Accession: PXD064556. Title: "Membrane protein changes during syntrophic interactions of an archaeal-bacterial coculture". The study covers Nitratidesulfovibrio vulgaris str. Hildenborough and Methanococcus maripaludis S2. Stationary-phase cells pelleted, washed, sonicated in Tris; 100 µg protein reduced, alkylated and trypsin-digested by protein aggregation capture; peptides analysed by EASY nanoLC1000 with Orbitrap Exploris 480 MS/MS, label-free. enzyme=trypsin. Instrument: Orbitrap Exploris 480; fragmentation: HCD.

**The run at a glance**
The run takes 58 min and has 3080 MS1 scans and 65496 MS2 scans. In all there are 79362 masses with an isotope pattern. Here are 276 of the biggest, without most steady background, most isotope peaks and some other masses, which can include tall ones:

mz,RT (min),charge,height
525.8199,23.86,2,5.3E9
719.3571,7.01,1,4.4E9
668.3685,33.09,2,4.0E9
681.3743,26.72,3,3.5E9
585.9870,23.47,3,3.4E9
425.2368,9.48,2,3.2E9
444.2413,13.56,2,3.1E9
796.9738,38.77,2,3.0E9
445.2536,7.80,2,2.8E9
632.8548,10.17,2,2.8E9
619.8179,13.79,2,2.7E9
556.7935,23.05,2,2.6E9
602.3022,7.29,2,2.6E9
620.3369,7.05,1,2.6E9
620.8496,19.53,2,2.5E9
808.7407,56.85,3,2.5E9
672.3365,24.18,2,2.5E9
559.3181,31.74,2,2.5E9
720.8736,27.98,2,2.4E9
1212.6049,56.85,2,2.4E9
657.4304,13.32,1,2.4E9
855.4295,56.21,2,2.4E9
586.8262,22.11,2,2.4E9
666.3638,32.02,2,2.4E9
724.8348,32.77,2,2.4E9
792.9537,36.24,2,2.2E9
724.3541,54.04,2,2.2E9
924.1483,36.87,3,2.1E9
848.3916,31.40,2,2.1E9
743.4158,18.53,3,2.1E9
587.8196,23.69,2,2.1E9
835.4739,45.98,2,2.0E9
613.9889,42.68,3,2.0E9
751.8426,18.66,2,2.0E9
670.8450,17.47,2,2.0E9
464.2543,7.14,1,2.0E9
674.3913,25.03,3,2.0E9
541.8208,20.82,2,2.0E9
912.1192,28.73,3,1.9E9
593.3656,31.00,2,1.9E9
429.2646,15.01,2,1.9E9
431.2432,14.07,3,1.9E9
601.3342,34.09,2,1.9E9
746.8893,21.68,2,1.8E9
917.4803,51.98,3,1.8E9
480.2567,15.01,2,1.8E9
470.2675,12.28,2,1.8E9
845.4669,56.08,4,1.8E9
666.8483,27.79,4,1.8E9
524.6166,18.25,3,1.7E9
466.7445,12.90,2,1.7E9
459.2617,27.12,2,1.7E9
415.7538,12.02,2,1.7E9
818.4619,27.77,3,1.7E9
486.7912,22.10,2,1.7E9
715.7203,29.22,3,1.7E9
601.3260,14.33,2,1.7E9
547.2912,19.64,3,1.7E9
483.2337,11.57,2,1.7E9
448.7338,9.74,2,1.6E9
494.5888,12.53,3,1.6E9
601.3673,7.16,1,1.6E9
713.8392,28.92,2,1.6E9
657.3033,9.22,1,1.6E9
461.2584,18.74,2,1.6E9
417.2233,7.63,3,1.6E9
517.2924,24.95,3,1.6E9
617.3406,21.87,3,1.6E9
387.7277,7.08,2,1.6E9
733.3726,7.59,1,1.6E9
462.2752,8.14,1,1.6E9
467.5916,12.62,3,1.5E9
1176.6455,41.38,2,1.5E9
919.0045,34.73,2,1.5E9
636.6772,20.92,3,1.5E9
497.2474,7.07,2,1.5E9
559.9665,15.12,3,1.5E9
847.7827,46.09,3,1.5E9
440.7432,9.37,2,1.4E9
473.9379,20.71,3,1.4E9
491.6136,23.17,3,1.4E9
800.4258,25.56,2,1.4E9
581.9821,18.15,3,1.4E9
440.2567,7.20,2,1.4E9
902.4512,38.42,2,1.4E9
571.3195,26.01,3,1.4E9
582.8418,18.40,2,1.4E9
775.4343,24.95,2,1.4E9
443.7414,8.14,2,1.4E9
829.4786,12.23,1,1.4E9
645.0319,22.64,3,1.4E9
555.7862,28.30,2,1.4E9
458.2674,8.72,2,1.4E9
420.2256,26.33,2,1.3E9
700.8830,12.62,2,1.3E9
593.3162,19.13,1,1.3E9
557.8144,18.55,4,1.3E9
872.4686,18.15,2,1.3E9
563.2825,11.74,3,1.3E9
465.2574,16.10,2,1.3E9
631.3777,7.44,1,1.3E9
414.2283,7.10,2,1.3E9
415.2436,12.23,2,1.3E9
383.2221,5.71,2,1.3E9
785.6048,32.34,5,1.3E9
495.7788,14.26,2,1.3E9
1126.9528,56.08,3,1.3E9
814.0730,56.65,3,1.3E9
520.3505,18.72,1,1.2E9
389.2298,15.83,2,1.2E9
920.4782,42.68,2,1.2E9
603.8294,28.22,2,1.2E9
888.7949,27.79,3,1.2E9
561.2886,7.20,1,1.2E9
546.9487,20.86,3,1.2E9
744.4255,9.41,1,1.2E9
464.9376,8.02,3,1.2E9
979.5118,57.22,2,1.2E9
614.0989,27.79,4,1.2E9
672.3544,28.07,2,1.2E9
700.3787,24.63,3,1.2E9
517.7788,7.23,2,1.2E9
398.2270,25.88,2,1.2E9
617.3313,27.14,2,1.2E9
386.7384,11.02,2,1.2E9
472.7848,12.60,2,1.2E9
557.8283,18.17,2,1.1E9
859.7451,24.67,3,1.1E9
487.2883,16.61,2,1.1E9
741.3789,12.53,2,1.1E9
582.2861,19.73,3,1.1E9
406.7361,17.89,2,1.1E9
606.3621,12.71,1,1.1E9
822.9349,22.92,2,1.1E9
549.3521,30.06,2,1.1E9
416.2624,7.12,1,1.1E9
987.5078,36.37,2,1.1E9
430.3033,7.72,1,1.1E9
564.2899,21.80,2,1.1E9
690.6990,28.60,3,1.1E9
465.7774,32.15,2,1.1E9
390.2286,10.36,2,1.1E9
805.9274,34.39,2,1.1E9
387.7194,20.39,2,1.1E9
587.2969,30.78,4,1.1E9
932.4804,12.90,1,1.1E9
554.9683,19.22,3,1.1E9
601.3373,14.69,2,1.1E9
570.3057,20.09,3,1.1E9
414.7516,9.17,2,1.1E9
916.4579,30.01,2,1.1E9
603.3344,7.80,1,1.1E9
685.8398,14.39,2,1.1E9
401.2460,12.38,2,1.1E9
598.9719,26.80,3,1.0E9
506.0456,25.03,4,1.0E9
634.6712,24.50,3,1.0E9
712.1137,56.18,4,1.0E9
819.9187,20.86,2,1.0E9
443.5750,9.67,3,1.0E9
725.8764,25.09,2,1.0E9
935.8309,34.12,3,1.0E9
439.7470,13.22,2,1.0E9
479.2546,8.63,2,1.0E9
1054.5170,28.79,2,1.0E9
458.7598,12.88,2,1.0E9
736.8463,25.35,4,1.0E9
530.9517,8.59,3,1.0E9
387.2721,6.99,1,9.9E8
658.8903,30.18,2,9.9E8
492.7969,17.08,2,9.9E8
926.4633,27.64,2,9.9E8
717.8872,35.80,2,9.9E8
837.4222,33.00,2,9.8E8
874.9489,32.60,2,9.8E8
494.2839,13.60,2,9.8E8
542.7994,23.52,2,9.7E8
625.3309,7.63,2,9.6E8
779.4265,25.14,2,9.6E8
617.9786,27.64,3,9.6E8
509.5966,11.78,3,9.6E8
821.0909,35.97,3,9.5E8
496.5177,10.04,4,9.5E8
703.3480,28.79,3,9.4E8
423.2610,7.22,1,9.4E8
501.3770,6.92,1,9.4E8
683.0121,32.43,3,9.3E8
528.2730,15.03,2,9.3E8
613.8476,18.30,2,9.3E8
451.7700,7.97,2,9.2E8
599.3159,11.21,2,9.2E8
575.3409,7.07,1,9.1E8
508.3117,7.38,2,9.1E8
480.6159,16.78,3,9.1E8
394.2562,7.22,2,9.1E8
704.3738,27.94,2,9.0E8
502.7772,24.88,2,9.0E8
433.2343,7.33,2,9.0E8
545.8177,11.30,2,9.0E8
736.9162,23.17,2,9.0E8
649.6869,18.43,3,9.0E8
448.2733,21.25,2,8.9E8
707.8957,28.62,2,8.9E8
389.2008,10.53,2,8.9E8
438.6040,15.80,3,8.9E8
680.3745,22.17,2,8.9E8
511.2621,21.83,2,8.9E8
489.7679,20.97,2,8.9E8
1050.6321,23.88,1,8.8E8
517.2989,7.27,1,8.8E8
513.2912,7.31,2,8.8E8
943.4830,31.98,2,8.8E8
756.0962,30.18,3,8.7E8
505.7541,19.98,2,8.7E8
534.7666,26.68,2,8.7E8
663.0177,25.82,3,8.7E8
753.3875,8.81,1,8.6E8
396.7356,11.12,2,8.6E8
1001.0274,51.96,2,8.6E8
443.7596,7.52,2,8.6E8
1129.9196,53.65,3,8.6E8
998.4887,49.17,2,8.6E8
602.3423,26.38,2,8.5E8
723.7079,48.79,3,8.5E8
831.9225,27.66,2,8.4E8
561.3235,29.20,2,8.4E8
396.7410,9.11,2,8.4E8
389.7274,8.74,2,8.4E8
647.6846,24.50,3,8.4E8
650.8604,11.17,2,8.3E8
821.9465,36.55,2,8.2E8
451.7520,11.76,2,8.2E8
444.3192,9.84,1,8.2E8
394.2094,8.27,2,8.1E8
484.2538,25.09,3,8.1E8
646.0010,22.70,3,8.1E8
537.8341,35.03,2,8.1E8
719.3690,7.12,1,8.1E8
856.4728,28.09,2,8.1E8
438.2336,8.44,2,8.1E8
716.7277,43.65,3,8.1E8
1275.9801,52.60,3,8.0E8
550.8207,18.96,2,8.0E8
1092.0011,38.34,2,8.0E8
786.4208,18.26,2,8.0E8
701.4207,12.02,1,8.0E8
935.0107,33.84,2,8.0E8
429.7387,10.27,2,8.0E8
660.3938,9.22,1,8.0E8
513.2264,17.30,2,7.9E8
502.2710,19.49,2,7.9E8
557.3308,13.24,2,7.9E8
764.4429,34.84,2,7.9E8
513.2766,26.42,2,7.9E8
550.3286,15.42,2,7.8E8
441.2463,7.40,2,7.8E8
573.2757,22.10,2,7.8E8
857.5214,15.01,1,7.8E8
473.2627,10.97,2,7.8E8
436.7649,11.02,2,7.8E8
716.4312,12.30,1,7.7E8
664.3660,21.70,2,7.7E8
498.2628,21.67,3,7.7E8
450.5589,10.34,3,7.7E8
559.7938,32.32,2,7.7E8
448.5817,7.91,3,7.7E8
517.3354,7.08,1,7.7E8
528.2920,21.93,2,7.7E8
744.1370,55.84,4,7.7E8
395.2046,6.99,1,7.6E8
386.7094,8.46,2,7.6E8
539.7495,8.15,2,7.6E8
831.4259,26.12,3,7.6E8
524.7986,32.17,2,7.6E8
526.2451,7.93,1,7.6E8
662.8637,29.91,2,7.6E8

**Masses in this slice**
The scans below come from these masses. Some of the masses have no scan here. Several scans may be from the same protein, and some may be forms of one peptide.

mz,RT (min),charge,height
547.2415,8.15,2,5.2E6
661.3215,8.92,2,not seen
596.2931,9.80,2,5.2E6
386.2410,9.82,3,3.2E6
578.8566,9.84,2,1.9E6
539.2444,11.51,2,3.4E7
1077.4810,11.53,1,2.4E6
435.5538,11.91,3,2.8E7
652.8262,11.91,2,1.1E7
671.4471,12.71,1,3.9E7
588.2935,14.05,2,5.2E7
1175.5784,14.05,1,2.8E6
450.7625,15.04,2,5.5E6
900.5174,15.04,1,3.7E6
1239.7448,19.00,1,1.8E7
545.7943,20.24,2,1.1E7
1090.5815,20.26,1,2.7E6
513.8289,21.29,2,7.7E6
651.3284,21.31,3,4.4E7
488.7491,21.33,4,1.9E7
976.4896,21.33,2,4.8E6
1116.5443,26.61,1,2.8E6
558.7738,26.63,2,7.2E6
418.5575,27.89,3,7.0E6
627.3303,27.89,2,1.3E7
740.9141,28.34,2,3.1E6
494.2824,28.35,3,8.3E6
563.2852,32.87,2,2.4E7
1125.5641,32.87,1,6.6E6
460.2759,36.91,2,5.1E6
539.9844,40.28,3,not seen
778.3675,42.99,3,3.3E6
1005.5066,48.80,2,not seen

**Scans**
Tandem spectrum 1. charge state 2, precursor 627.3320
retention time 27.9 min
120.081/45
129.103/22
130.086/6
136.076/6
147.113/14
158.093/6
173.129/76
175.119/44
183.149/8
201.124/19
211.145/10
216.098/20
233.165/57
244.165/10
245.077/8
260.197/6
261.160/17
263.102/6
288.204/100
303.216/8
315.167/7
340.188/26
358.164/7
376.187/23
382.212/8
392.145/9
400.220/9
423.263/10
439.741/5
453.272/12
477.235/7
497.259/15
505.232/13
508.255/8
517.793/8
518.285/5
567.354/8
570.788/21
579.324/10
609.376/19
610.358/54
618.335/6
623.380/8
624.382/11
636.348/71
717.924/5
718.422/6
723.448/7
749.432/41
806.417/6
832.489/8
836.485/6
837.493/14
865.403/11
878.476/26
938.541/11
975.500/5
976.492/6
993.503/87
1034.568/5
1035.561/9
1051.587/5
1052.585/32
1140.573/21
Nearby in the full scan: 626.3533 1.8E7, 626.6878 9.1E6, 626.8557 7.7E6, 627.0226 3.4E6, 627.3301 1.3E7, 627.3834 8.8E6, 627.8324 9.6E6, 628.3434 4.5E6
Matched peaks:
y1 +K: 147.113
y2 +R: 303.216
y4 +FE: 579.324
y5 +G: 636.348
y6 +L: 749.432
y7 +E: 878.476
y7++: 439.741
y8 +D: 993.503
y8++: 497.259
y9 +F: 1140.573
y9++: 570.788
b2 +LF: 261.160
b3 +D: 376.187
b4 +E: 505.232
y1-H2O: 129.103
y1-NH3: 130.086
y8-H2O: 975.500
a2: 233.165
a4: 477.235
int DE: 245.077
int FD: 263.102
int DEL: 358.164
int FDE: 392.145
immonium F: 120.081
Best hit: LFDELGFERK - 99%

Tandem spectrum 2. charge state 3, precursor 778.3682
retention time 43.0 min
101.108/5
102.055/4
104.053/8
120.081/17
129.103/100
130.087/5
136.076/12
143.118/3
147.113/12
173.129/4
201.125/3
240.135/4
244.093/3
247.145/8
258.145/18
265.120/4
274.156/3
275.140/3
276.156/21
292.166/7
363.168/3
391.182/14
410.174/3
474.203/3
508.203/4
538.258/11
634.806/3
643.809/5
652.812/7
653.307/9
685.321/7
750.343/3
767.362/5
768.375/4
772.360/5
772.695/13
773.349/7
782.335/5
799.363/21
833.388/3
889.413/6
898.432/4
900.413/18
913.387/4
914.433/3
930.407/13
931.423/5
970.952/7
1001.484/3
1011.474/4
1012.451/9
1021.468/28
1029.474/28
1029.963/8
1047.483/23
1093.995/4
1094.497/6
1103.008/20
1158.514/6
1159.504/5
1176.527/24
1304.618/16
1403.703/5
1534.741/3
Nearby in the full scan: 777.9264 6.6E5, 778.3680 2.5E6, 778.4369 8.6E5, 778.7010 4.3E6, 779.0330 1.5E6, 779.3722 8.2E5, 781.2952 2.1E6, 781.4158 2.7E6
Matched peaks:
y1 +K: 147.113
y2 +E: 276.156
y3 +D: 391.182
y4 +F: 538.258
y5 +F: 685.321
y7 +TN: 900.413
y8 +F: 1047.483
y9 +E: 1176.527
y10 +K: 1304.618
y10++: 652.812
y11 +V: 1403.703
y14++ +NEM: 889.413
y15++ +Y: 970.952
y16++ +T: 1021.468
y17++ +Y: 1103.008
b2 +KY: 292.166
b6: 799.363
b7 +M: 930.407
b8 +V: 1029.474
b10++ +KE: 643.809
b12 +FT: 1534.741
b14++ +NF: 898.432
b17++ +FDE: 1093.995
y1-H2O: 129.103
y1-NH3: 130.087
y2-H2O: 258.145
y9-H2O: 1158.514
y9-NH3: 1159.504
y17-NH3++: 1094.497
b2-H2O: 274.156
b2-NH3: 275.140
b6-NH3: 782.335
b7-NH3: 913.387
b8-H2O: 1011.474
b8-NH3: 1012.451
b10-H2O++: 634.806
a1: 101.108
a8: 1001.484
precursor-H2O+++: 772.360
precursor-NH3+++: 772.695
int NE: 244.093
int YT: 265.120
int FTN: 363.168
int FFD: 410.174
int NEMV: 474.203
int TYNE: 508.203
immonium E: 102.055
immonium M: 104.053
immonium F: 120.081
immonium Y: 136.076
Best hit: KYTYNEMVKEFTNFFDEK - 99%

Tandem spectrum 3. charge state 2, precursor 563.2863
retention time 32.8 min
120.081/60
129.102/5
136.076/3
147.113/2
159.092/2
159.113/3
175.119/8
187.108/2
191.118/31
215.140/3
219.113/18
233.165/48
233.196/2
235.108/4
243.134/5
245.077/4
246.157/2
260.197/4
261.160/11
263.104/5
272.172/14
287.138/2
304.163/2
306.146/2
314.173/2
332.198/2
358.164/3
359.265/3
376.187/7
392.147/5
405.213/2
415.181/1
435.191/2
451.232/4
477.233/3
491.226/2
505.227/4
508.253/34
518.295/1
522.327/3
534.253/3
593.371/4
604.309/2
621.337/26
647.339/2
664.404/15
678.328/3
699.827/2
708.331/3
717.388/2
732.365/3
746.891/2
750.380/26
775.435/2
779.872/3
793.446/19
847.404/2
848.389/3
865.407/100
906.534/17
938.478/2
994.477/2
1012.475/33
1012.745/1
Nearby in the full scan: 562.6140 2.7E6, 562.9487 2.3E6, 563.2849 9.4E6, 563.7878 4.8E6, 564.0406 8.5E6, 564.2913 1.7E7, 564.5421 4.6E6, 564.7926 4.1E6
Against scan 1, the neutral mass is about 128.09 Da lighter. Shared peaks include that scan's b2, b3 and b4. Shifted by that mass: scan 1's y2 to 175.119 (y1 here), y4 to 451.232 (y3 here), y5 to 508.253 (y4 here), y6 to 621.337 (y5 here), y7 to 750.380 (y6 here).
Matched peaks:
y1 +R: 175.119
y2 +E: 304.163
y3 +F: 451.232
y4 +G: 508.253
y5 +L: 621.337
y6 +E: 750.380
y7 +D: 865.407
y8 +F: 1012.475
b2 +LF: 261.160
b3 +D: 376.187
b4 +E: 505.227
y2-NH3: 287.138
y4-NH3: 491.226
y5-NH3: 604.309
y6-H2O: 732.365
y7-H2O: 847.404
a2: 233.165
a4: 477.233
int EL-CO: 215.140
int FD-CO: 235.108
int EL: 243.134
int DE: 245.077
int FD: 263.104
int DEL: 358.164
int FDE: 392.147
int DELG: 415.181
immonium F: 120.081
Best hit: LFDELGFER - 99%
Probably co-isolated: AFLEAAYVLK (2+, m/z 562.82): y1 147.113, b2 219.113, y2 260.197, b3 332.198, y3 359.265, y4 522.327, y5 593.371, y6 664.404, y7 793.446, y8 906.534

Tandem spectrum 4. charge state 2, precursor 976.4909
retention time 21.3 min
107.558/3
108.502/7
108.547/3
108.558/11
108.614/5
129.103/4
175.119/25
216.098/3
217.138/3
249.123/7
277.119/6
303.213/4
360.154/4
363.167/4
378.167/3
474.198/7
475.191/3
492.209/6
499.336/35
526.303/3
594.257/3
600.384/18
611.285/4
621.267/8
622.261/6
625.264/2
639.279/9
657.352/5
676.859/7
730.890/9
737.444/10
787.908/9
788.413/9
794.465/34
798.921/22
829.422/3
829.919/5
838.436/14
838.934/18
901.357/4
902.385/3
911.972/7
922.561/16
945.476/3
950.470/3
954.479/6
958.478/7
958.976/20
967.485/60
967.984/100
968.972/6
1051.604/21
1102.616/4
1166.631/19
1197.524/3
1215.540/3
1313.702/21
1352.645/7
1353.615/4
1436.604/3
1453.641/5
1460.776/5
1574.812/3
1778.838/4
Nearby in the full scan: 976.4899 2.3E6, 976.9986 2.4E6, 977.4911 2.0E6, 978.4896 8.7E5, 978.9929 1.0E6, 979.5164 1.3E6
Matched peaks:
y1 +R: 175.119
y2 +K: 303.213
y4 +PV: 499.336
y5 +T: 600.384
y6 +H: 737.444
y7 +G: 794.465
y8 +K: 922.561
y9 +E: 1051.604
y9++: 526.303
y10 +D: 1166.631
y11 +F: 1313.702
y11++: 657.352
y12 +F: 1460.776
y12++: 730.890
y13 +N: 1574.812
y13++: 787.908
y14++ +T: 838.436
y15++ +F: 911.972
b2 +EF: 277.119
b3 +T: 378.167
b4 +N: 492.209
b5 +F: 639.279
b10: 1215.540
b12 +HT: 1453.641
y14-H2O++: 829.422
y14-NH3++: 829.919
b3-H2O: 360.154
b4-H2O: 474.198
b5-H2O: 621.267
b10-H2O: 1197.524
b12-NH3: 1436.604
a2: 249.123
a5: 611.285
precursor-H2O++: 967.485
precursor-NH3++: 967.984
int TN: 216.098
int FTN: 363.167
y13++ M+1: 788.413
y14++ M+1: 838.934
Best hit: EFTNFFDEKGHTPVKR - 99%

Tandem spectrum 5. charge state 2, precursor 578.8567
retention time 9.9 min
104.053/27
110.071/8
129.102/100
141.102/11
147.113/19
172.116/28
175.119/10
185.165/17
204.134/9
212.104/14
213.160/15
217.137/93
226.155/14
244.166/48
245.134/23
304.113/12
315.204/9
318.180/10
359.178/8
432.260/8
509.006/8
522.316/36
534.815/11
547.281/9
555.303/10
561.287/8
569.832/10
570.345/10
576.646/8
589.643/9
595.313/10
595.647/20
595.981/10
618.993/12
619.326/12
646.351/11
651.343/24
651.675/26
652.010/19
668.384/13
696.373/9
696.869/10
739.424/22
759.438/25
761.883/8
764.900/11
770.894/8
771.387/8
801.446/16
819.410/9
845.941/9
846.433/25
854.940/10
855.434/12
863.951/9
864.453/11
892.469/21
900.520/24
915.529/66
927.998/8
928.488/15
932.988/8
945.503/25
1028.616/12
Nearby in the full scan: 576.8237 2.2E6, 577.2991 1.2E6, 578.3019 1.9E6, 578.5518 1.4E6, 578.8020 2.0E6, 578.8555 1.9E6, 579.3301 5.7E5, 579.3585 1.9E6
Matched peaks:
y1 +K: 147.113
y2 +G: 204.134
y3 +N: 318.180
y8: 801.446
y9 +V: 900.520
y10 +K: 1028.616
y1-H2O: 129.102
precursor-NH3++: 570.345
Best hit: KKVADALINGK - 90%

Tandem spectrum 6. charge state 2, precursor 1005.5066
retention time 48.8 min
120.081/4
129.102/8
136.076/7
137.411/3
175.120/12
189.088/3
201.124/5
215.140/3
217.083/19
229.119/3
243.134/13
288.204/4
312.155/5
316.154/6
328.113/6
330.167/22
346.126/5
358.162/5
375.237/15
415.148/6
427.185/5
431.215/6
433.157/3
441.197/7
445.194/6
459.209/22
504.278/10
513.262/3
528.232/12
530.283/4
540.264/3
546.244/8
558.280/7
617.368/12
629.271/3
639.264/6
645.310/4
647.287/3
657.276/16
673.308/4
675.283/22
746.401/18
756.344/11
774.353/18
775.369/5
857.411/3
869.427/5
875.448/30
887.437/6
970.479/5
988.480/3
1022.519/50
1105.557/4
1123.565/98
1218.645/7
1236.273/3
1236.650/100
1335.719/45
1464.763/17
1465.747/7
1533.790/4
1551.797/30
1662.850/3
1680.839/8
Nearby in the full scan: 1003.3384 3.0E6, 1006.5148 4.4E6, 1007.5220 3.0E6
Matched peaks:
y1 +R: 175.120
y2 +I: 288.204
y3 +S: 375.237
y4 +E: 504.278
y5 +L: 617.368
y6 +E: 746.401
y7 +E: 875.448
y8 +F: 1022.519
y9 +T: 1123.565
y10 +L: 1236.650
y11 +V: 1335.719
y12 +E: 1464.763
y13 +S: 1551.797
y14 +E: 1680.839
b2 +TD: 217.083
b3 +L: 330.167
b4 +E: 459.209
b5 +S: 546.244
b6 +E: 675.283
b7 +V: 774.353
b8 +L: 887.437
b9 +T: 988.480
y9-H2O: 1105.557
y10-H2O: 1218.645
y13-H2O: 1533.790
b3-H2O: 312.155
b4-H2O: 441.197
b5-H2O: 528.232
b6-H2O: 657.276
b7-H2O: 756.344
b8-H2O: 869.427
b9-H2O: 970.479
a2: 189.088
a4: 431.215
a6: 647.287
int SI: 201.124
int LT: 215.140
int DL: 229.119
int LE: 243.134
int SEV: 316.154
int ESE-H2O: 328.113
int ESE: 346.126
int DLE: 358.162
int DLES: 445.194
immonium F: 120.081
Best hit: TDLESEVLTFEELESIR - 99%

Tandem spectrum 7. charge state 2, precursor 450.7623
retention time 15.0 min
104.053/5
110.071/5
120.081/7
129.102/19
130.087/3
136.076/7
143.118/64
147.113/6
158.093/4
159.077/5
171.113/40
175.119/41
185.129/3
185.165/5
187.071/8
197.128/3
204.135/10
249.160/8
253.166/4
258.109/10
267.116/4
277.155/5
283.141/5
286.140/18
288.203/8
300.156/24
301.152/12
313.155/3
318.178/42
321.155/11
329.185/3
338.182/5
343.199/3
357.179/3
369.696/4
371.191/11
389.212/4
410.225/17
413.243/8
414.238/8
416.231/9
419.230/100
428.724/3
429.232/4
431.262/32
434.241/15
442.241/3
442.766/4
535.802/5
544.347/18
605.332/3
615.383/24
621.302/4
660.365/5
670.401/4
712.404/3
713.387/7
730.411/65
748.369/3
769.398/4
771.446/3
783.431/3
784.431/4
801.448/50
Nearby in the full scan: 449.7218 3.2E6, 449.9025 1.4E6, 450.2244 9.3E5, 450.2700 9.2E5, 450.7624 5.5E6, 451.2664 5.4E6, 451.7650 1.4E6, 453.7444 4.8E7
Relative to scan 5, this peptide measures about 256.19 Da lighter. Recurring here: scan 5's y1, y2, y3 and y8.
Matched peaks:
y1 +K: 147.113
y2 +G: 204.135
y3 +N: 318.178
y4 +I: 431.262
y5 +L: 544.347
y6 +A: 615.383
y7 +D: 730.411
y8 +A: 801.448
b2 +VA: 171.113
b3 +D: 286.140
b4 +A: 357.179
y1-H2O: 129.102
y1-NH3: 130.087
y3-NH3: 301.152
y4-NH3: 414.238
y7-H2O: 712.404
y7-NH3: 713.387
y8-H2O: 783.431
a2: 143.118
a4: 329.185
int AD-CO: 159.077
int AL: 185.129
int AD: 187.071
int ADA: 258.109
int DAL: 300.156
int ADAL: 371.191
int DALI: 413.243
Best hit: VADALINGK - 99%

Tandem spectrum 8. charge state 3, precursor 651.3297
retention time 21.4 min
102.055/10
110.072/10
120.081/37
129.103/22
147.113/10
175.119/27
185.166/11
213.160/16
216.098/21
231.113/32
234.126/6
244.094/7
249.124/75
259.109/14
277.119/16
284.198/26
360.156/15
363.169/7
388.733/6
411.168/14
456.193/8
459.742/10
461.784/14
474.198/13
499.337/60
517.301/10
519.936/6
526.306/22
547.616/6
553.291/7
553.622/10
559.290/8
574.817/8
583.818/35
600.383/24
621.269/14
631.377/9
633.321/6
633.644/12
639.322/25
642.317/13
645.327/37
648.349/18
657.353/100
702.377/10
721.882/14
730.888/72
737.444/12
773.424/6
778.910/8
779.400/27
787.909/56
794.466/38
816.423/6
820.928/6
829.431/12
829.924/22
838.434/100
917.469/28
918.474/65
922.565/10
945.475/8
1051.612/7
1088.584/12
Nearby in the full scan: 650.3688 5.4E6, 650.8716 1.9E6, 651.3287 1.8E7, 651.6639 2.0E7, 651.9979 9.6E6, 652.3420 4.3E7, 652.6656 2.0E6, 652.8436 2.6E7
The same neutral mass as scan 4, in a different charge state and at about the same time. Shared peaks include that scan's y7, y8, y9, y9++, y11++, y12++, y13++ and y14++.
Matched peaks:
y1 +R: 175.119
y4 +PVK: 499.337
y5 +T: 600.383
y6 +H: 737.444
y7 +G: 794.466
y8 +K: 922.565
y8++: 461.784
y9 +E: 1051.612
y9++: 526.306
y10++ +D: 583.818
y11++ +F: 657.353
y12++ +F: 730.888
y13++ +N: 787.909
y14++ +T: 838.434
y14+++: 559.290
b2 +EF: 277.119
y7-H2O++: 388.733
y9-H2O++: 517.301
y10-H2O++: 574.817
y11-H2O++: 648.349
y12-H2O++: 721.882
y13-H2O++: 778.910
y13-NH3++: 779.400
y14-H2O++: 829.431
y14-NH3++: 829.924
b2-H2O: 259.109
b3-H2O: 360.156
b4-H2O: 474.198
b5-H2O: 621.269
a1: 102.055
a2: 249.124
precursor-H2O+++: 645.327
int TN: 216.098
int FTN: 363.169
immonium H: 110.072
immonium F: 120.081
Best hit: EFTNFFDEKGHTPVKR - 99%

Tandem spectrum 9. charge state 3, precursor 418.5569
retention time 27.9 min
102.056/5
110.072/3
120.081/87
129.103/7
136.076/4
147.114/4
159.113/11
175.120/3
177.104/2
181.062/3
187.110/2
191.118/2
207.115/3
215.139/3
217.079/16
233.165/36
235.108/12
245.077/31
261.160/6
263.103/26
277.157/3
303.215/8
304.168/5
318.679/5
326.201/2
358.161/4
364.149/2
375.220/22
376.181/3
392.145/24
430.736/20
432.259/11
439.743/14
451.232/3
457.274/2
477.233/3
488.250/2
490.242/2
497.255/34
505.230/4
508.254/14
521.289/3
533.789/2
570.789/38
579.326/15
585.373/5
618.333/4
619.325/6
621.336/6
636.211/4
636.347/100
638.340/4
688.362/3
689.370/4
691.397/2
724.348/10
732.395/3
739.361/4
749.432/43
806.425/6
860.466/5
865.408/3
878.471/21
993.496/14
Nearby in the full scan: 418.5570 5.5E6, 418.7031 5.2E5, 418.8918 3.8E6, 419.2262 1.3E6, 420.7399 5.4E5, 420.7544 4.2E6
The same neutral mass as scan 1, in a different charge state and at about the same time. The peaks in common include that scan's y4, y5, y6, y7, y7++, y8, y8++ and y9++.
Matched peaks:
y1 +K: 147.114
y2 +R: 303.215
y3 +E: 432.259
y4 +F: 579.326
y5 +G: 636.347
y5++: 318.679
y6 +L: 749.432
y6++: 375.220
y7 +E: 878.471
y7++: 439.743
y8 +D: 993.496
y8++: 497.255
y9++ +F: 570.789
b2 +LF: 261.160
b4 +DE: 505.230
y1-H2O: 129.103
y5-H2O: 618.333
y5-NH3: 619.325
y7-H2O: 860.466
y7-H2O++: 430.736
y8-H2O++: 488.250
a2: 233.165
a4: 477.233
int FD-CO: 235.108
int DE: 245.077
int FD: 263.103
int DEL: 358.161
int FDE: 392.145
int GFER: 490.242
immonium E: 102.056
immonium F: 120.081
Best hit: LFDELGFERK - 99%

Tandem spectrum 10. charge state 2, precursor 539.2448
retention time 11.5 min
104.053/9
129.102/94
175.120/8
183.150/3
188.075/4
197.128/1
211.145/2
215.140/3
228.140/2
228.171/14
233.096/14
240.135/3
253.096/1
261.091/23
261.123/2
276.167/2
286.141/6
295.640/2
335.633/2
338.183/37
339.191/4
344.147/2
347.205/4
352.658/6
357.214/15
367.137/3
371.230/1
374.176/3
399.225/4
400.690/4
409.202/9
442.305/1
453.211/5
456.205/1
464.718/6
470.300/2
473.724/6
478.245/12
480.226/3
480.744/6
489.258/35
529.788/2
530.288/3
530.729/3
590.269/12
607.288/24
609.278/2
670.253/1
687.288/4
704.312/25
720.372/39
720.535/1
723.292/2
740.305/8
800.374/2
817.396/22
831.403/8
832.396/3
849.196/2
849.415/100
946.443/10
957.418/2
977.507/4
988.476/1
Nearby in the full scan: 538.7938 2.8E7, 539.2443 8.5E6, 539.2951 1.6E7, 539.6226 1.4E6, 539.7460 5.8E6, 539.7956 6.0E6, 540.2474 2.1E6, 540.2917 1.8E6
Matched peaks:
y1 +R: 175.120
y2 +Y: 338.183
y3 +D: 453.211
y4 +H: 590.269
y4++: 295.640
y5 +N: 704.312
y5++: 352.658
y6 +I: 817.396
y6++: 409.202
y7 +E: 946.443
y7++: 473.724
b2 +ME: 261.091
b3 +I: 374.176
b6 +NHD: 740.305
y5-NH3: 687.288
y5-NH3++: 344.147
y6-NH3: 800.374
y6-NH3++: 400.690
y7-H2O++: 464.718
a2: 233.096
precursor-NH3++: 530.729
int NHD: 367.137
immonium M: 104.053
Best hit: MEINHDYR - 99%
Probably co-isolated: VKEIEMATR (2+, m/z 538.80): b2 228.171, y2 276.167, y3 347.205, b3 357.214, b4 470.300, y4 478.245, y5 607.288, y6 720.372, y7 849.415, y8 977.507

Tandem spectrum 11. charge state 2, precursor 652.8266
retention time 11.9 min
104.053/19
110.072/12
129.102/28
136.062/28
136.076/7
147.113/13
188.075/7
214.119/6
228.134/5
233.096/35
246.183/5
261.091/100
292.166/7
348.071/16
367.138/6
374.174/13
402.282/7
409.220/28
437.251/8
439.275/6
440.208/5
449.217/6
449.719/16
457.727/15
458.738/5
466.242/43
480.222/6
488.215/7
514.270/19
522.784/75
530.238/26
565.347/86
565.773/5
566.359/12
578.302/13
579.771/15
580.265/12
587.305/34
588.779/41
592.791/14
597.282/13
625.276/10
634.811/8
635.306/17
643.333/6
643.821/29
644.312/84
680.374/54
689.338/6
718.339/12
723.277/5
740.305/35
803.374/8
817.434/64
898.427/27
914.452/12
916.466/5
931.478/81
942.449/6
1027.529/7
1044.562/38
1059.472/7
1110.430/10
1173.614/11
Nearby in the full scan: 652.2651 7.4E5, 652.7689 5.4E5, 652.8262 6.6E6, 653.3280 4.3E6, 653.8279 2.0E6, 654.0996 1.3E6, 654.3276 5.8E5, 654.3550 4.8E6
Against scan 10, this peptide measures about 227.16 Da heavier. The peaks in common include scan 10's b2, b3 and b6. Shifted by that mass, divided by the ion's charge: scan 10's y1 to 402.282 (y3 here), y2 to 565.347 (y4 here), y3 to 680.374 (y5 here), y4 to 817.434 (y6 here), y4++ to 409.220 (y6++ here).
Matched peaks:
y1 +K: 147.113
y2 +V: 246.183
y3 +R: 402.282
y4 +Y: 565.347
y5 +D: 680.374
y6 +H: 817.434
y6++: 409.220
y7 +N: 931.478
y7++: 466.242
y8 +I: 1044.562
y8++: 522.784
y9 +E: 1173.614
y9++: 587.305
b2 +ME: 261.091
b3 +I: 374.174
b4 +N: 488.215
b5 +H: 625.276
b6 +D: 740.305
b8 +YR: 1059.472
b8++: 530.238
b9++ +V: 579.771
y1-H2O: 129.102
y7-NH3: 914.452
y7-NH3++: 457.727
y8-NH3: 1027.529
y8-NH3++: 514.270
y9-H2O++: 578.302
b6-NH3: 723.277
a2: 233.096
a5: 597.282
precursor-H2O++: 643.821
precursor-NH3++: 644.312
int IN: 228.134
int NHD: 367.138
int INHD: 480.222
immonium M: 104.053
immonium H: 110.072
immonium Y: 136.076
Best hit: MEINHDYRVK - 99%

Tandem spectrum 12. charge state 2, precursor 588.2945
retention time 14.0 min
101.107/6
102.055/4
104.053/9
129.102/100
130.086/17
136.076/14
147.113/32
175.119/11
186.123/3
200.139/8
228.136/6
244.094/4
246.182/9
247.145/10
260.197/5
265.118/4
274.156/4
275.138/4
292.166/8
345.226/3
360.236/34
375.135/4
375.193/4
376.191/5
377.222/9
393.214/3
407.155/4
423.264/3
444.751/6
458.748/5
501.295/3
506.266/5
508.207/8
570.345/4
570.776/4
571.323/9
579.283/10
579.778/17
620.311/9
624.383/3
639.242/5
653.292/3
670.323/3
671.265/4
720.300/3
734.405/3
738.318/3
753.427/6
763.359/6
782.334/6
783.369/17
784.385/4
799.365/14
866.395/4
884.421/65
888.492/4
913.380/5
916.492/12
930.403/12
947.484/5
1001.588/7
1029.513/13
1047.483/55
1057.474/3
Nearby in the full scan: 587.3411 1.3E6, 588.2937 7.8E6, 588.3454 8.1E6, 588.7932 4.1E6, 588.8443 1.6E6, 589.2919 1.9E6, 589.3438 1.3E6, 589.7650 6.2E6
Compared with scan 2, this peptide measures about 1157.51 Da lighter. Shared peaks include scan 2's b2, b6, b7 and y1.
Matched peaks:
y1 +K: 147.113
y2 +V: 246.182
y3 +M: 377.222
y4 +E: 506.266
y5 +N: 620.311
y6 +Y: 783.369
y7 +T: 884.421
y8 +Y: 1047.483
b2 +KY: 292.166
b3 +T: 393.214
b5 +YN: 670.323
b6 +E: 799.365
b7 +M: 930.403
y1-H2O: 129.102
y1-NH3: 130.086
b2-H2O: 274.156
b2-NH3: 275.138
b3-NH3: 376.191
b5-NH3: 653.292
b6-NH3: 782.334
b7-NH3: 913.380
a1: 101.107
precursor-H2O++: 579.283
precursor-NH3++: 579.778
int NE: 244.094
int YT: 265.118
int NEM: 375.135
int YNE: 407.155
int TYNE: 508.207
immonium E: 102.055
immonium M: 104.053
immonium Y: 136.076
Best hit: KYTYNEMVK - 99%
Probably co-isolated: RKPIEEYLK (2+, m/z 588.35): y2 260.197, y3 423.264, b5 624.383, b6 753.427, b7 916.492

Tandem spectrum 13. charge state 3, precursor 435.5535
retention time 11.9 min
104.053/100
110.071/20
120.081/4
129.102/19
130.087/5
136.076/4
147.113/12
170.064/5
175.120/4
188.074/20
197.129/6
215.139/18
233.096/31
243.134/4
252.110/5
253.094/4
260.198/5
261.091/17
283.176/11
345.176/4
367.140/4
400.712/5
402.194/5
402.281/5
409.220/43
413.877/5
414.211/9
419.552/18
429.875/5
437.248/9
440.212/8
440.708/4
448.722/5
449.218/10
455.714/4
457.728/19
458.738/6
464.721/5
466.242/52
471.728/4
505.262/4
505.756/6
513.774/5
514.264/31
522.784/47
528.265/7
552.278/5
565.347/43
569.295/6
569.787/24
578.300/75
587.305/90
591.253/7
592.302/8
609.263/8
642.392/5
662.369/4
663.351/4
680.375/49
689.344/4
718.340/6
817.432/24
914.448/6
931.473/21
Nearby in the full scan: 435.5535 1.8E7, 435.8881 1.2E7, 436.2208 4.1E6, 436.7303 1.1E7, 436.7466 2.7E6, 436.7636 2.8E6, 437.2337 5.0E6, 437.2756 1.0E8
Same neutral mass as scan 11, in a different charge state and at about the same time. Recurring here: that scan's y4, y5, y6, y6++, y7, y7++, y8++ and y9++.
Matched peaks:
y1 +K: 147.113
y3 +RV: 402.281
y4 +Y: 565.347
y4++: 283.176
y5 +D: 680.375
y6 +H: 817.432
y6++: 409.220
y7 +N: 931.473
y7++: 466.242
y8++ +I: 522.784
y9++ +E: 587.305
b2 +ME: 261.091
y1-H2O: 129.102
y1-NH3: 130.087
y5-H2O: 662.369
y5-NH3: 663.351
y7-NH3: 914.448
y7-NH3++: 457.728
y8-H2O++: 513.774
y9-H2O++: 578.300
a2: 233.096
precursor-NH3+++: 429.875
int EI-CO: 215.139
int EI: 243.134
int NH: 252.110
int HD: 253.094
int NHD: 367.140
immonium M: 104.053
immonium H: 110.071
immonium Y: 136.076
Best hit: MEINHDYRVK - 99%

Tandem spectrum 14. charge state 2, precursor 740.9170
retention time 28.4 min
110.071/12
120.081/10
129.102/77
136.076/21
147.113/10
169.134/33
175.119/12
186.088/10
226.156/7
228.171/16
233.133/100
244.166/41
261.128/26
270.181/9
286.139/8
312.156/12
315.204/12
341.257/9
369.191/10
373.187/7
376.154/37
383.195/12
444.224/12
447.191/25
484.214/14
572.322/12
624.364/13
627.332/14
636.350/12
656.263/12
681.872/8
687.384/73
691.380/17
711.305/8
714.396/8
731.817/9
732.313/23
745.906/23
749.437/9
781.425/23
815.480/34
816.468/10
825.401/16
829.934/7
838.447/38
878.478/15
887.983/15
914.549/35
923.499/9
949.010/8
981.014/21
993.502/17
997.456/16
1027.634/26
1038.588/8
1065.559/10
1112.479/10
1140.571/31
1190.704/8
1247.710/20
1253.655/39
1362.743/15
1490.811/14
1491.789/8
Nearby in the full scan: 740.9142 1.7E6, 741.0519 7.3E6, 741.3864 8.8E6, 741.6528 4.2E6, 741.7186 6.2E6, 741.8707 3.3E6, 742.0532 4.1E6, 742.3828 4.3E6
Compared with scan 1, this peptide measures about 227.17 Da heavier. Shared peaks include scan 1's y1, y5, y6, y7, y8 and y9.
Matched peaks:
y1 +K: 147.113
y5: 636.350
y6 +L: 749.437
y7 +E: 878.478
y8 +D: 993.502
y9 +F: 1140.571
y10 +L: 1253.655
y10++: 627.332
y11++ +K: 691.380
b2 +VK: 228.171
b3 +L: 341.257
y1-H2O: 129.102
immonium F: 120.081
Best hit: VKLFDELGFERK - 99%
Probably co-isolated: M(ox)IDAVNAGADGYIVKPFQAPK (3+, m/z 741.05): y2 244.166, b2 261.128, y3 315.204, b3 376.154, b4 447.191, y6 687.384, y7 815.480, y8 914.549, y9 1027.634, y10 1190.704, y12 1362.743, y14 1490.811

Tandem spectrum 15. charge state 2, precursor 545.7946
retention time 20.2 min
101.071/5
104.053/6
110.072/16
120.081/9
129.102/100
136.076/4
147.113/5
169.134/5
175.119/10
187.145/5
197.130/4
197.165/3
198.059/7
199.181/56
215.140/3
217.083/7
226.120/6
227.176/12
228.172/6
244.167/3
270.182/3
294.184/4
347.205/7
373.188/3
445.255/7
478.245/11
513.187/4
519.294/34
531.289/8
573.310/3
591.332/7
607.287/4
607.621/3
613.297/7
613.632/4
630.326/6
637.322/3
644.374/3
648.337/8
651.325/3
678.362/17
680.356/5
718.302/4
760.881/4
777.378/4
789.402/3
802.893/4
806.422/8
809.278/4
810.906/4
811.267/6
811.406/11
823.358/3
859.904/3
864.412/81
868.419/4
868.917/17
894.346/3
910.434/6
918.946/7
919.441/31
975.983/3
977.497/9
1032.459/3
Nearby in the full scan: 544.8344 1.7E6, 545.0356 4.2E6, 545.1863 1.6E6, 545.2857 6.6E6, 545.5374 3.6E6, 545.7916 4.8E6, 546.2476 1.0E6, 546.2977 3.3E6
Matched peaks:
y1 +K: 147.113
y2 +F: 294.184
y4 +PQ: 519.294
y5 +E: 648.337
y6 +E: 777.378
y7 +S: 864.412
y8 +I: 977.497
b2 +LI: 227.176
y1-H2O: 129.102
y5-H2O: 630.326
a2: 199.181
int PQF: 373.188
immonium Q: 101.071
immonium F: 120.081
Best hit: LISEEPQFK - 99%
Probably co-isolated: VKITDTSFRDAHQSLMATR (4+, m/z 545.04): y1 175.119, b2 228.172, y3 347.205, y4 478.245, y5 591.332, y6 678.362, y7 806.422

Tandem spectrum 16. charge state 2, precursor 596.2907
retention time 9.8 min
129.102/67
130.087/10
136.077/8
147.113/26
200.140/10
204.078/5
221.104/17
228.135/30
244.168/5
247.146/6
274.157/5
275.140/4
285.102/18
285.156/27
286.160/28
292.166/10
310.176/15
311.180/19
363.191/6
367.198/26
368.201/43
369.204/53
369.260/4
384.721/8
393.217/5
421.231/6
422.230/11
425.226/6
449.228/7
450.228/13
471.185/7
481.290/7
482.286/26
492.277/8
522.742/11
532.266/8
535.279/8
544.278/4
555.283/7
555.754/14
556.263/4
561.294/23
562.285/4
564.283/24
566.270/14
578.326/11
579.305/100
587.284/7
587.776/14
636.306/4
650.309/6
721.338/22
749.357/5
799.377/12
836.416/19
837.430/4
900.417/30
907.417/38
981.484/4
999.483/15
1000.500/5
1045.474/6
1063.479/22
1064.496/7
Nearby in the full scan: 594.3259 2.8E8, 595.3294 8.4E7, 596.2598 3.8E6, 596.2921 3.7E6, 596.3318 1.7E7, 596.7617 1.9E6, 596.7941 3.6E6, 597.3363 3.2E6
Against scan 12, this peptide measures about 15.99 Da heavier. The peaks in common include scan 12's b2, b3, b6 and y1. Moved by the same mass: scan 12's y5 to 636.306, y7 to 900.417, y8 to 1063.479.
Matched peaks:
y1 +K: 147.113
y5: 636.306
y7 +TY: 900.417
y8 +Y: 1063.479
b2 +KY: 292.166
b3 +T: 393.217
b6 +YNE: 799.377
b8 +M(ox)V: 1045.474
y1-H2O: 129.102
y1-NH3: 130.087
y7-CH4SO: 836.416
y8-CH4SO: 999.483
b2-H2O: 274.157
b2-NH3: 275.140
precursor-H2O++: 587.284
precursor-NH3++: 587.776
immonium Y: 136.077
Best hit: KYTYNEM(ox)VK - 99%
Probably co-isolated: M(ox)HWADATSEK (2+, m/z 596.26): b2 285.102, y3 363.191, b3 471.185, y5 535.279, y7 721.338, y8 907.417

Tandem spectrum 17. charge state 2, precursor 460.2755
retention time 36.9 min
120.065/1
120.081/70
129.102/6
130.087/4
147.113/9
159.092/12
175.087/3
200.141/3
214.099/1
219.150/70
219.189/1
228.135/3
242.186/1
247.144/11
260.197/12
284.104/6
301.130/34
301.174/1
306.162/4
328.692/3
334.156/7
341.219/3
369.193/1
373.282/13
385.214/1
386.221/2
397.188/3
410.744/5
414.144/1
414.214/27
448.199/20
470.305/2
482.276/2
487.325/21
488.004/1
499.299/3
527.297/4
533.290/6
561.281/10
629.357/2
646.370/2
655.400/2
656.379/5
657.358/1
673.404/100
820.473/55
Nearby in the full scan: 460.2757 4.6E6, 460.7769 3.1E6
Matched peaks:
y1 +K: 147.113
y2 +L: 260.197
y3 +I: 373.282
y4 +N: 487.325
y5 +W: 673.404
y6 +F: 820.473
y6++: 410.744
b2 +VF: 247.144
y1-H2O: 129.102
y1-NH3: 130.087
y2-H2O: 242.186
y5-NH3: 656.379
y5-NH3++: 328.692
a2: 219.150
int NI-CO: 200.141
int NI: 228.135
int WN: 301.130
int FW-CO: 306.162
int FW: 334.156
int NIL: 341.219
int WNI: 414.214
int FWN: 448.199
int WNIL: 527.297
int FWNI: 561.281
immonium F: 120.081
immonium W: 159.092
Best hit: VFWNILK - 99%

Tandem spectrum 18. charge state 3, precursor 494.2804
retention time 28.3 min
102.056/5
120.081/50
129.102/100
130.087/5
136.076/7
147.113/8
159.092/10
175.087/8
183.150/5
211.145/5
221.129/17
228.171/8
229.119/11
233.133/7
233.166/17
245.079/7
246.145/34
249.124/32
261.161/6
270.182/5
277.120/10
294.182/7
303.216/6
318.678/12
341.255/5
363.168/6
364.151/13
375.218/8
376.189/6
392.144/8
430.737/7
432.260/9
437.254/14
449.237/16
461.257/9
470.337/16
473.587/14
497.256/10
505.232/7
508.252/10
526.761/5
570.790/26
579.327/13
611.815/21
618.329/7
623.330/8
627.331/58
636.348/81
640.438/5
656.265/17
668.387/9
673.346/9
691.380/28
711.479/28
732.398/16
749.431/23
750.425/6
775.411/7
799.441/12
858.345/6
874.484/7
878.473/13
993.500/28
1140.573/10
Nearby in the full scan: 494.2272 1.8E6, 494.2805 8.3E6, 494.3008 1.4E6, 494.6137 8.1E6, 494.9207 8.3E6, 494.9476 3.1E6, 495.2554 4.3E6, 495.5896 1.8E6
Same neutral mass as scan 14, at another charge and at about the same time. The peaks in common include scan 14's y1, y5, y6, y7, y8, y9, y10++ and y11++.
Matched peaks:
y1 +K: 147.113
y2 +R: 303.216
y3 +E: 432.260
y4 +F: 579.327
y5 +G: 636.348
y5++: 318.678
y6 +L: 749.431
y6++: 375.218
y7 +E: 878.473
y8 +D: 993.500
y8++: 497.256
y9 +F: 1140.573
y9++: 570.790
y10++ +L: 627.331
y11++ +K: 691.380
y11+++: 461.257
b2 +VK: 228.171
b3 +L: 341.255
b6 +FDE: 732.398
y1-H2O: 129.102
y1-NH3: 130.087
y7-H2O++: 430.737
b2-NH3: 211.145
int LF-CO: 233.166
int DE: 245.079
int FE-CO: 249.124
int LF: 261.161
int FE: 277.120
int LFD: 376.189
int FDE: 392.144
int LFDE: 505.232
immonium E: 102.056
immonium F: 120.081
Best hit: VKLFDELGFERK - 99%

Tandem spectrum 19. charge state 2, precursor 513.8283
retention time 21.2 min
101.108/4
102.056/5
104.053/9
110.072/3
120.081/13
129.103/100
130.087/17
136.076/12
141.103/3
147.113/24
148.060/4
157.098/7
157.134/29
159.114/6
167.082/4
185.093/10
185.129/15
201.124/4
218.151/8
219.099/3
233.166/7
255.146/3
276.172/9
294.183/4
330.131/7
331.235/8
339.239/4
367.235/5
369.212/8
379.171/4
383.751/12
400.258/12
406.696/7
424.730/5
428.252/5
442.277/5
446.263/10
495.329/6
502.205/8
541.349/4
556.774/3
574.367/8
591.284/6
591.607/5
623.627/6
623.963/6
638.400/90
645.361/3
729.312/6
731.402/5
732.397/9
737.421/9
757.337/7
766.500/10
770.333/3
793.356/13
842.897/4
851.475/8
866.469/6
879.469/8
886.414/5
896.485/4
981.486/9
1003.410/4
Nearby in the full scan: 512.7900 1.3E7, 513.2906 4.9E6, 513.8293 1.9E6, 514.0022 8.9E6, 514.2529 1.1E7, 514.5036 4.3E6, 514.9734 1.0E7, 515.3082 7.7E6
Matched peaks:
y4: 442.277
y5 +V: 541.349
y6 +P: 638.400
y7 +K: 766.500
y7++: 383.751
y2-NH3: 255.146
a2: 233.166
int PVGI: 367.235
immonium K: 101.108
immonium F: 120.081
Best hit: LFKPVGIPR - 75%
Probably co-isolated: IAPSVKDDDMDEYKDLAK (4+, m/z 514.00): y1 147.113, b2 185.129, y2 218.151, y3 331.235, b4 369.212, y4 446.263, y6 737.421, y7 866.469, y8 981.486

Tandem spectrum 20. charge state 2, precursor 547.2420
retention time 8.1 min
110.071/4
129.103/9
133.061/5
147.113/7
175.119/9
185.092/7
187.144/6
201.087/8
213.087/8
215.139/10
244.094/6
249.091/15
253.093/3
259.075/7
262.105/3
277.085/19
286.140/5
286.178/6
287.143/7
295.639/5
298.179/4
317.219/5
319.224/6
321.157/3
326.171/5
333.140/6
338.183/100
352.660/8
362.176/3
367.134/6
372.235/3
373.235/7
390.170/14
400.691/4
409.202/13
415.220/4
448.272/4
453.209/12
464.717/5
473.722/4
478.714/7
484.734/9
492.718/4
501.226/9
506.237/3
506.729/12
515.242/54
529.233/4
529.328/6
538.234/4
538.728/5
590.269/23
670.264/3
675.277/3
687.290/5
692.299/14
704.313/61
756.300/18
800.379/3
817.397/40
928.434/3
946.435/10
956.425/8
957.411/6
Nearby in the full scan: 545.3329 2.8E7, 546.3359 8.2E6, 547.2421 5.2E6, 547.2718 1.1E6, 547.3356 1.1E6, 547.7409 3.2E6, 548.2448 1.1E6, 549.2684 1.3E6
Against scan 10, the neutral mass is about 15.99 Da heavier. The peaks in common include scan 10's y4, y4++, y5, y5++, y6, y6++, y7 and y7++. Shifted by that mass: that scan's b2 to 277.085, b3 to 390.170, b6 to 756.300.
Matched peaks:
y1 +R: 175.119
y2 +Y: 338.183
y3 +D: 453.209
y4 +H: 590.269
y4++: 295.639
y5 +N: 704.313
y5++: 352.660
y6 +I: 817.397
y6++: 409.202
y7 +E: 946.435
y7++: 473.722
b2 +M(ox)E: 277.085
b3 +I: 390.170
b6 +NHD: 756.300
y2-NH3: 321.157
y5-NH3: 687.290
y6-NH3++: 400.691
y7-H2O: 928.434
y7-H2O++: 464.717
b2-CH4SO: 213.087
b2-H2O: 259.075
b3-CH4SO: 326.171
b6-CH4SO: 692.299
a2: 249.091
a3: 362.176
precursor-CH4SO++: 515.242
precursor-H2O++: 538.234
precursor-NH3++: 538.728
int HD: 253.093
int NHD: 367.134
immonium H: 110.071
Best hit: M(ox)EINHDYR - 99%

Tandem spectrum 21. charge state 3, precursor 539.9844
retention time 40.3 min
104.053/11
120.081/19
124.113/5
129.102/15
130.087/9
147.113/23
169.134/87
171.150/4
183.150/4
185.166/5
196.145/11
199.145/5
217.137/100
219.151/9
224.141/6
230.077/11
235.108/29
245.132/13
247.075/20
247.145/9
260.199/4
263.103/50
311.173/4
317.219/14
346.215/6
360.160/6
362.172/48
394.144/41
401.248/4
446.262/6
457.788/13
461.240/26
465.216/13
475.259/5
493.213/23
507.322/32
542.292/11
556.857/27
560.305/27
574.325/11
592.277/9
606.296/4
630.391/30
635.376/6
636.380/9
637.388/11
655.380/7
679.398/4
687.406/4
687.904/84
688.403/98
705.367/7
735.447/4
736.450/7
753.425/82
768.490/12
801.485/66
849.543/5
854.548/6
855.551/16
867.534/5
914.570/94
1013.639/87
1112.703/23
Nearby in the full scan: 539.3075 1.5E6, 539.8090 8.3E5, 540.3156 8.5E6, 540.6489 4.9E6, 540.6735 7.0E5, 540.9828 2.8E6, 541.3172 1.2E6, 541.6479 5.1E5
Matched peaks:
y1 +K: 147.113
y2 +K(ac): 317.219
y3 +E: 446.262
y4 +N: 560.305
y6 +LK: 801.485
y6++: 401.248
b6: 688.403
y1-H2O: 129.102
y1-NH3: 130.087
y4-H2O: 542.292
a2: 185.166
immonium F: 120.081
Best hit: LVKEAFELKNEK(ac)K - 85%

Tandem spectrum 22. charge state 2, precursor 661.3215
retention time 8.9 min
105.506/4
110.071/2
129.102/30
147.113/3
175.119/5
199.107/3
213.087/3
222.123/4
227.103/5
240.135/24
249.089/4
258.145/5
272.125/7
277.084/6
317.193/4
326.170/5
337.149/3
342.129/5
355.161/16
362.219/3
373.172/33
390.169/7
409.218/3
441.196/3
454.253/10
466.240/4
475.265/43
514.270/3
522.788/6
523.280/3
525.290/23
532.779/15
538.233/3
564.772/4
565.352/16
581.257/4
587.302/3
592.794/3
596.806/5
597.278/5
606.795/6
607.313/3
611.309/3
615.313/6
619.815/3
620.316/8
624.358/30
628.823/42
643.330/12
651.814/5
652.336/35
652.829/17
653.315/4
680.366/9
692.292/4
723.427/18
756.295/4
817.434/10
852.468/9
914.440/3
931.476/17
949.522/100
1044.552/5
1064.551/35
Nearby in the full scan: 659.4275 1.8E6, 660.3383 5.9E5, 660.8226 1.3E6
Matched peaks:
y1 +K: 147.113
y4 +YRV: 565.352
y5 +D: 680.366
y6 +H: 817.434
y6++: 409.218
y7 +N: 931.476
y7++: 466.240
y8 +I: 1044.552
y8++: 522.788
y9++ +E: 587.302
b2 +M(ox)E: 277.084
b3 +I: 390.169
b6 +NHD: 756.295
b8++ +YR: 538.233
y1-H2O: 129.102
y7-NH3: 914.440
y8-NH3++: 514.270
b2-CH4SO: 213.087
b3-CH4SO: 326.170
a2: 249.089
precursor-CH4SO++: 628.823
precursor-H2O++: 651.814
immonium H: 110.071
Best hit: M(ox)EINHDYRVK at M+1 - 90%

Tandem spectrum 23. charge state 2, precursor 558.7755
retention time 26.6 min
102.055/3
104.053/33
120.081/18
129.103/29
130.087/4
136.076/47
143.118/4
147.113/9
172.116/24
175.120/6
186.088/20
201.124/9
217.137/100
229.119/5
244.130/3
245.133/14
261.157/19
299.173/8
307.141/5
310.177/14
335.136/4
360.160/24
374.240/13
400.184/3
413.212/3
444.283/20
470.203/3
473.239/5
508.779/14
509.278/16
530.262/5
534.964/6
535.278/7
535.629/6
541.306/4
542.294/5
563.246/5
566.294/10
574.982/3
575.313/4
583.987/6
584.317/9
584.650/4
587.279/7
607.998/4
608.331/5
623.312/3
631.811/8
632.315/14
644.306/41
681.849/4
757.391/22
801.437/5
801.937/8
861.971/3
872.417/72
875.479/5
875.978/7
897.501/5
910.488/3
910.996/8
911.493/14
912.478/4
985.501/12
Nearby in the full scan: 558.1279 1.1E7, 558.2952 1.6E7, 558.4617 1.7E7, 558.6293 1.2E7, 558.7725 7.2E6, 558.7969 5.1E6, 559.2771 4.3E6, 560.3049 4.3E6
Matched peaks:
y1 +K: 147.113
y2 +Y: 310.177
y7: 757.391
y8 +D: 872.417
y9 +I: 985.501
b2 +MI: 245.133
b3 +D: 360.160
b4 +I: 473.239
b5 +G: 530.262
b7 +GG: 644.306
y1-H2O: 129.103
y1-NH3: 130.087
a2: 217.137
int ID-CO: 201.124
int ID: 229.119
int GGGY: 335.136
immonium M: 104.053
immonium Y: 136.076
Best hit: MIDIGGGYYK - 99%

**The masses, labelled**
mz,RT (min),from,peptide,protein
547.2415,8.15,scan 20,M(ox)EINHDYR,alaS
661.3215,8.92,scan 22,M(ox)EINHDYRVK at M+1,alaS
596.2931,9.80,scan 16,KYTYNEM(ox)VK,alaS
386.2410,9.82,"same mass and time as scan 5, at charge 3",KKVADALINGK,MMP0619 (or a close relative)
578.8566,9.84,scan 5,KKVADALINGK,MMP0619 (or a close relative)
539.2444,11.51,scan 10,MEINHDYR,alaS
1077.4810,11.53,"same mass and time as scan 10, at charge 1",MEINHDYR,alaS
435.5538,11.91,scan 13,MEINHDYRVK,alaS
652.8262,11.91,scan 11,MEINHDYRVK,alaS
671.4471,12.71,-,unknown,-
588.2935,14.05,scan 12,KYTYNEMVK,alaS
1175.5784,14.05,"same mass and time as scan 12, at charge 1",KYTYNEMVK,alaS
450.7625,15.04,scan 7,VADALINGK,MMP0619 (or a close relative)
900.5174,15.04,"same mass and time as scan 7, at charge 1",VADALINGK,MMP0619 (or a close relative)
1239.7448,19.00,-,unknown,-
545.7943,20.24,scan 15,LISEEPQFK,MMP0619 (or a close relative)
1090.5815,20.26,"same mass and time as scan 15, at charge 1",LISEEPQFK,MMP0619 (or a close relative)
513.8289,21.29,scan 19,LFKPVGIPR (uncertain),"MMP0619, if the peptide is right"
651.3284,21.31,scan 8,EFTNFFDEKGHTPVKR,alaS
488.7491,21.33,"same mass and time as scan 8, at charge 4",EFTNFFDEKGHTPVKR,alaS
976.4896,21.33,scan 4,EFTNFFDEKGHTPVKR,alaS
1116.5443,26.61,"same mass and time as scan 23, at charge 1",MIDIGGGYYK,MMP0619 (or a close relative)
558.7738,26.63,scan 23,MIDIGGGYYK,MMP0619 (or a close relative)
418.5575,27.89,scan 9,LFDELGFERK,alaS
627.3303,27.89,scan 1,LFDELGFERK,alaS
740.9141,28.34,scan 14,VKLFDELGFERK,alaS
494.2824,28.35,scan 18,VKLFDELGFERK,alaS
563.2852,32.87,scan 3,LFDELGFER,alaS
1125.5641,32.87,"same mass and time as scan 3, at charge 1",LFDELGFER,alaS
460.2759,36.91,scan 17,VFWNILK,MMP0619 (or a close relative)
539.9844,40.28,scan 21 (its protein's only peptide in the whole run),LVKEAFELKNEK(ac)K,Type I restriction enzyme S subunit (A0A7J9PE72) (rests on one peptide)
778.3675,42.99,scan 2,KYTYNEMVKEFTNFFDEK,alaS
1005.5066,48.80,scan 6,TDLESEVLTFEELESIR,MMP0619

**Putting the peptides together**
- Scans 1, 2, 3, 4, 8, 9, 10, 11, 12, 13, 14, 16, 18, 20 and 22: 8 peptides of Alanine--tRNA ligase (alaS, P61710). These scans cover residues 1-20 and 58-82 of its 892 residues.
- Scans 5, 6, 7, 15, 17 and 23: 6 peptides of UPF0251 protein MMP0619 (MMP0619, Q6LZK8). These scans cover residues 13-21, 31-47, 69-75 and 79-99 of its 131 residues. 5 of the peptides could also come from a close relative. Scan 19 may belong here too.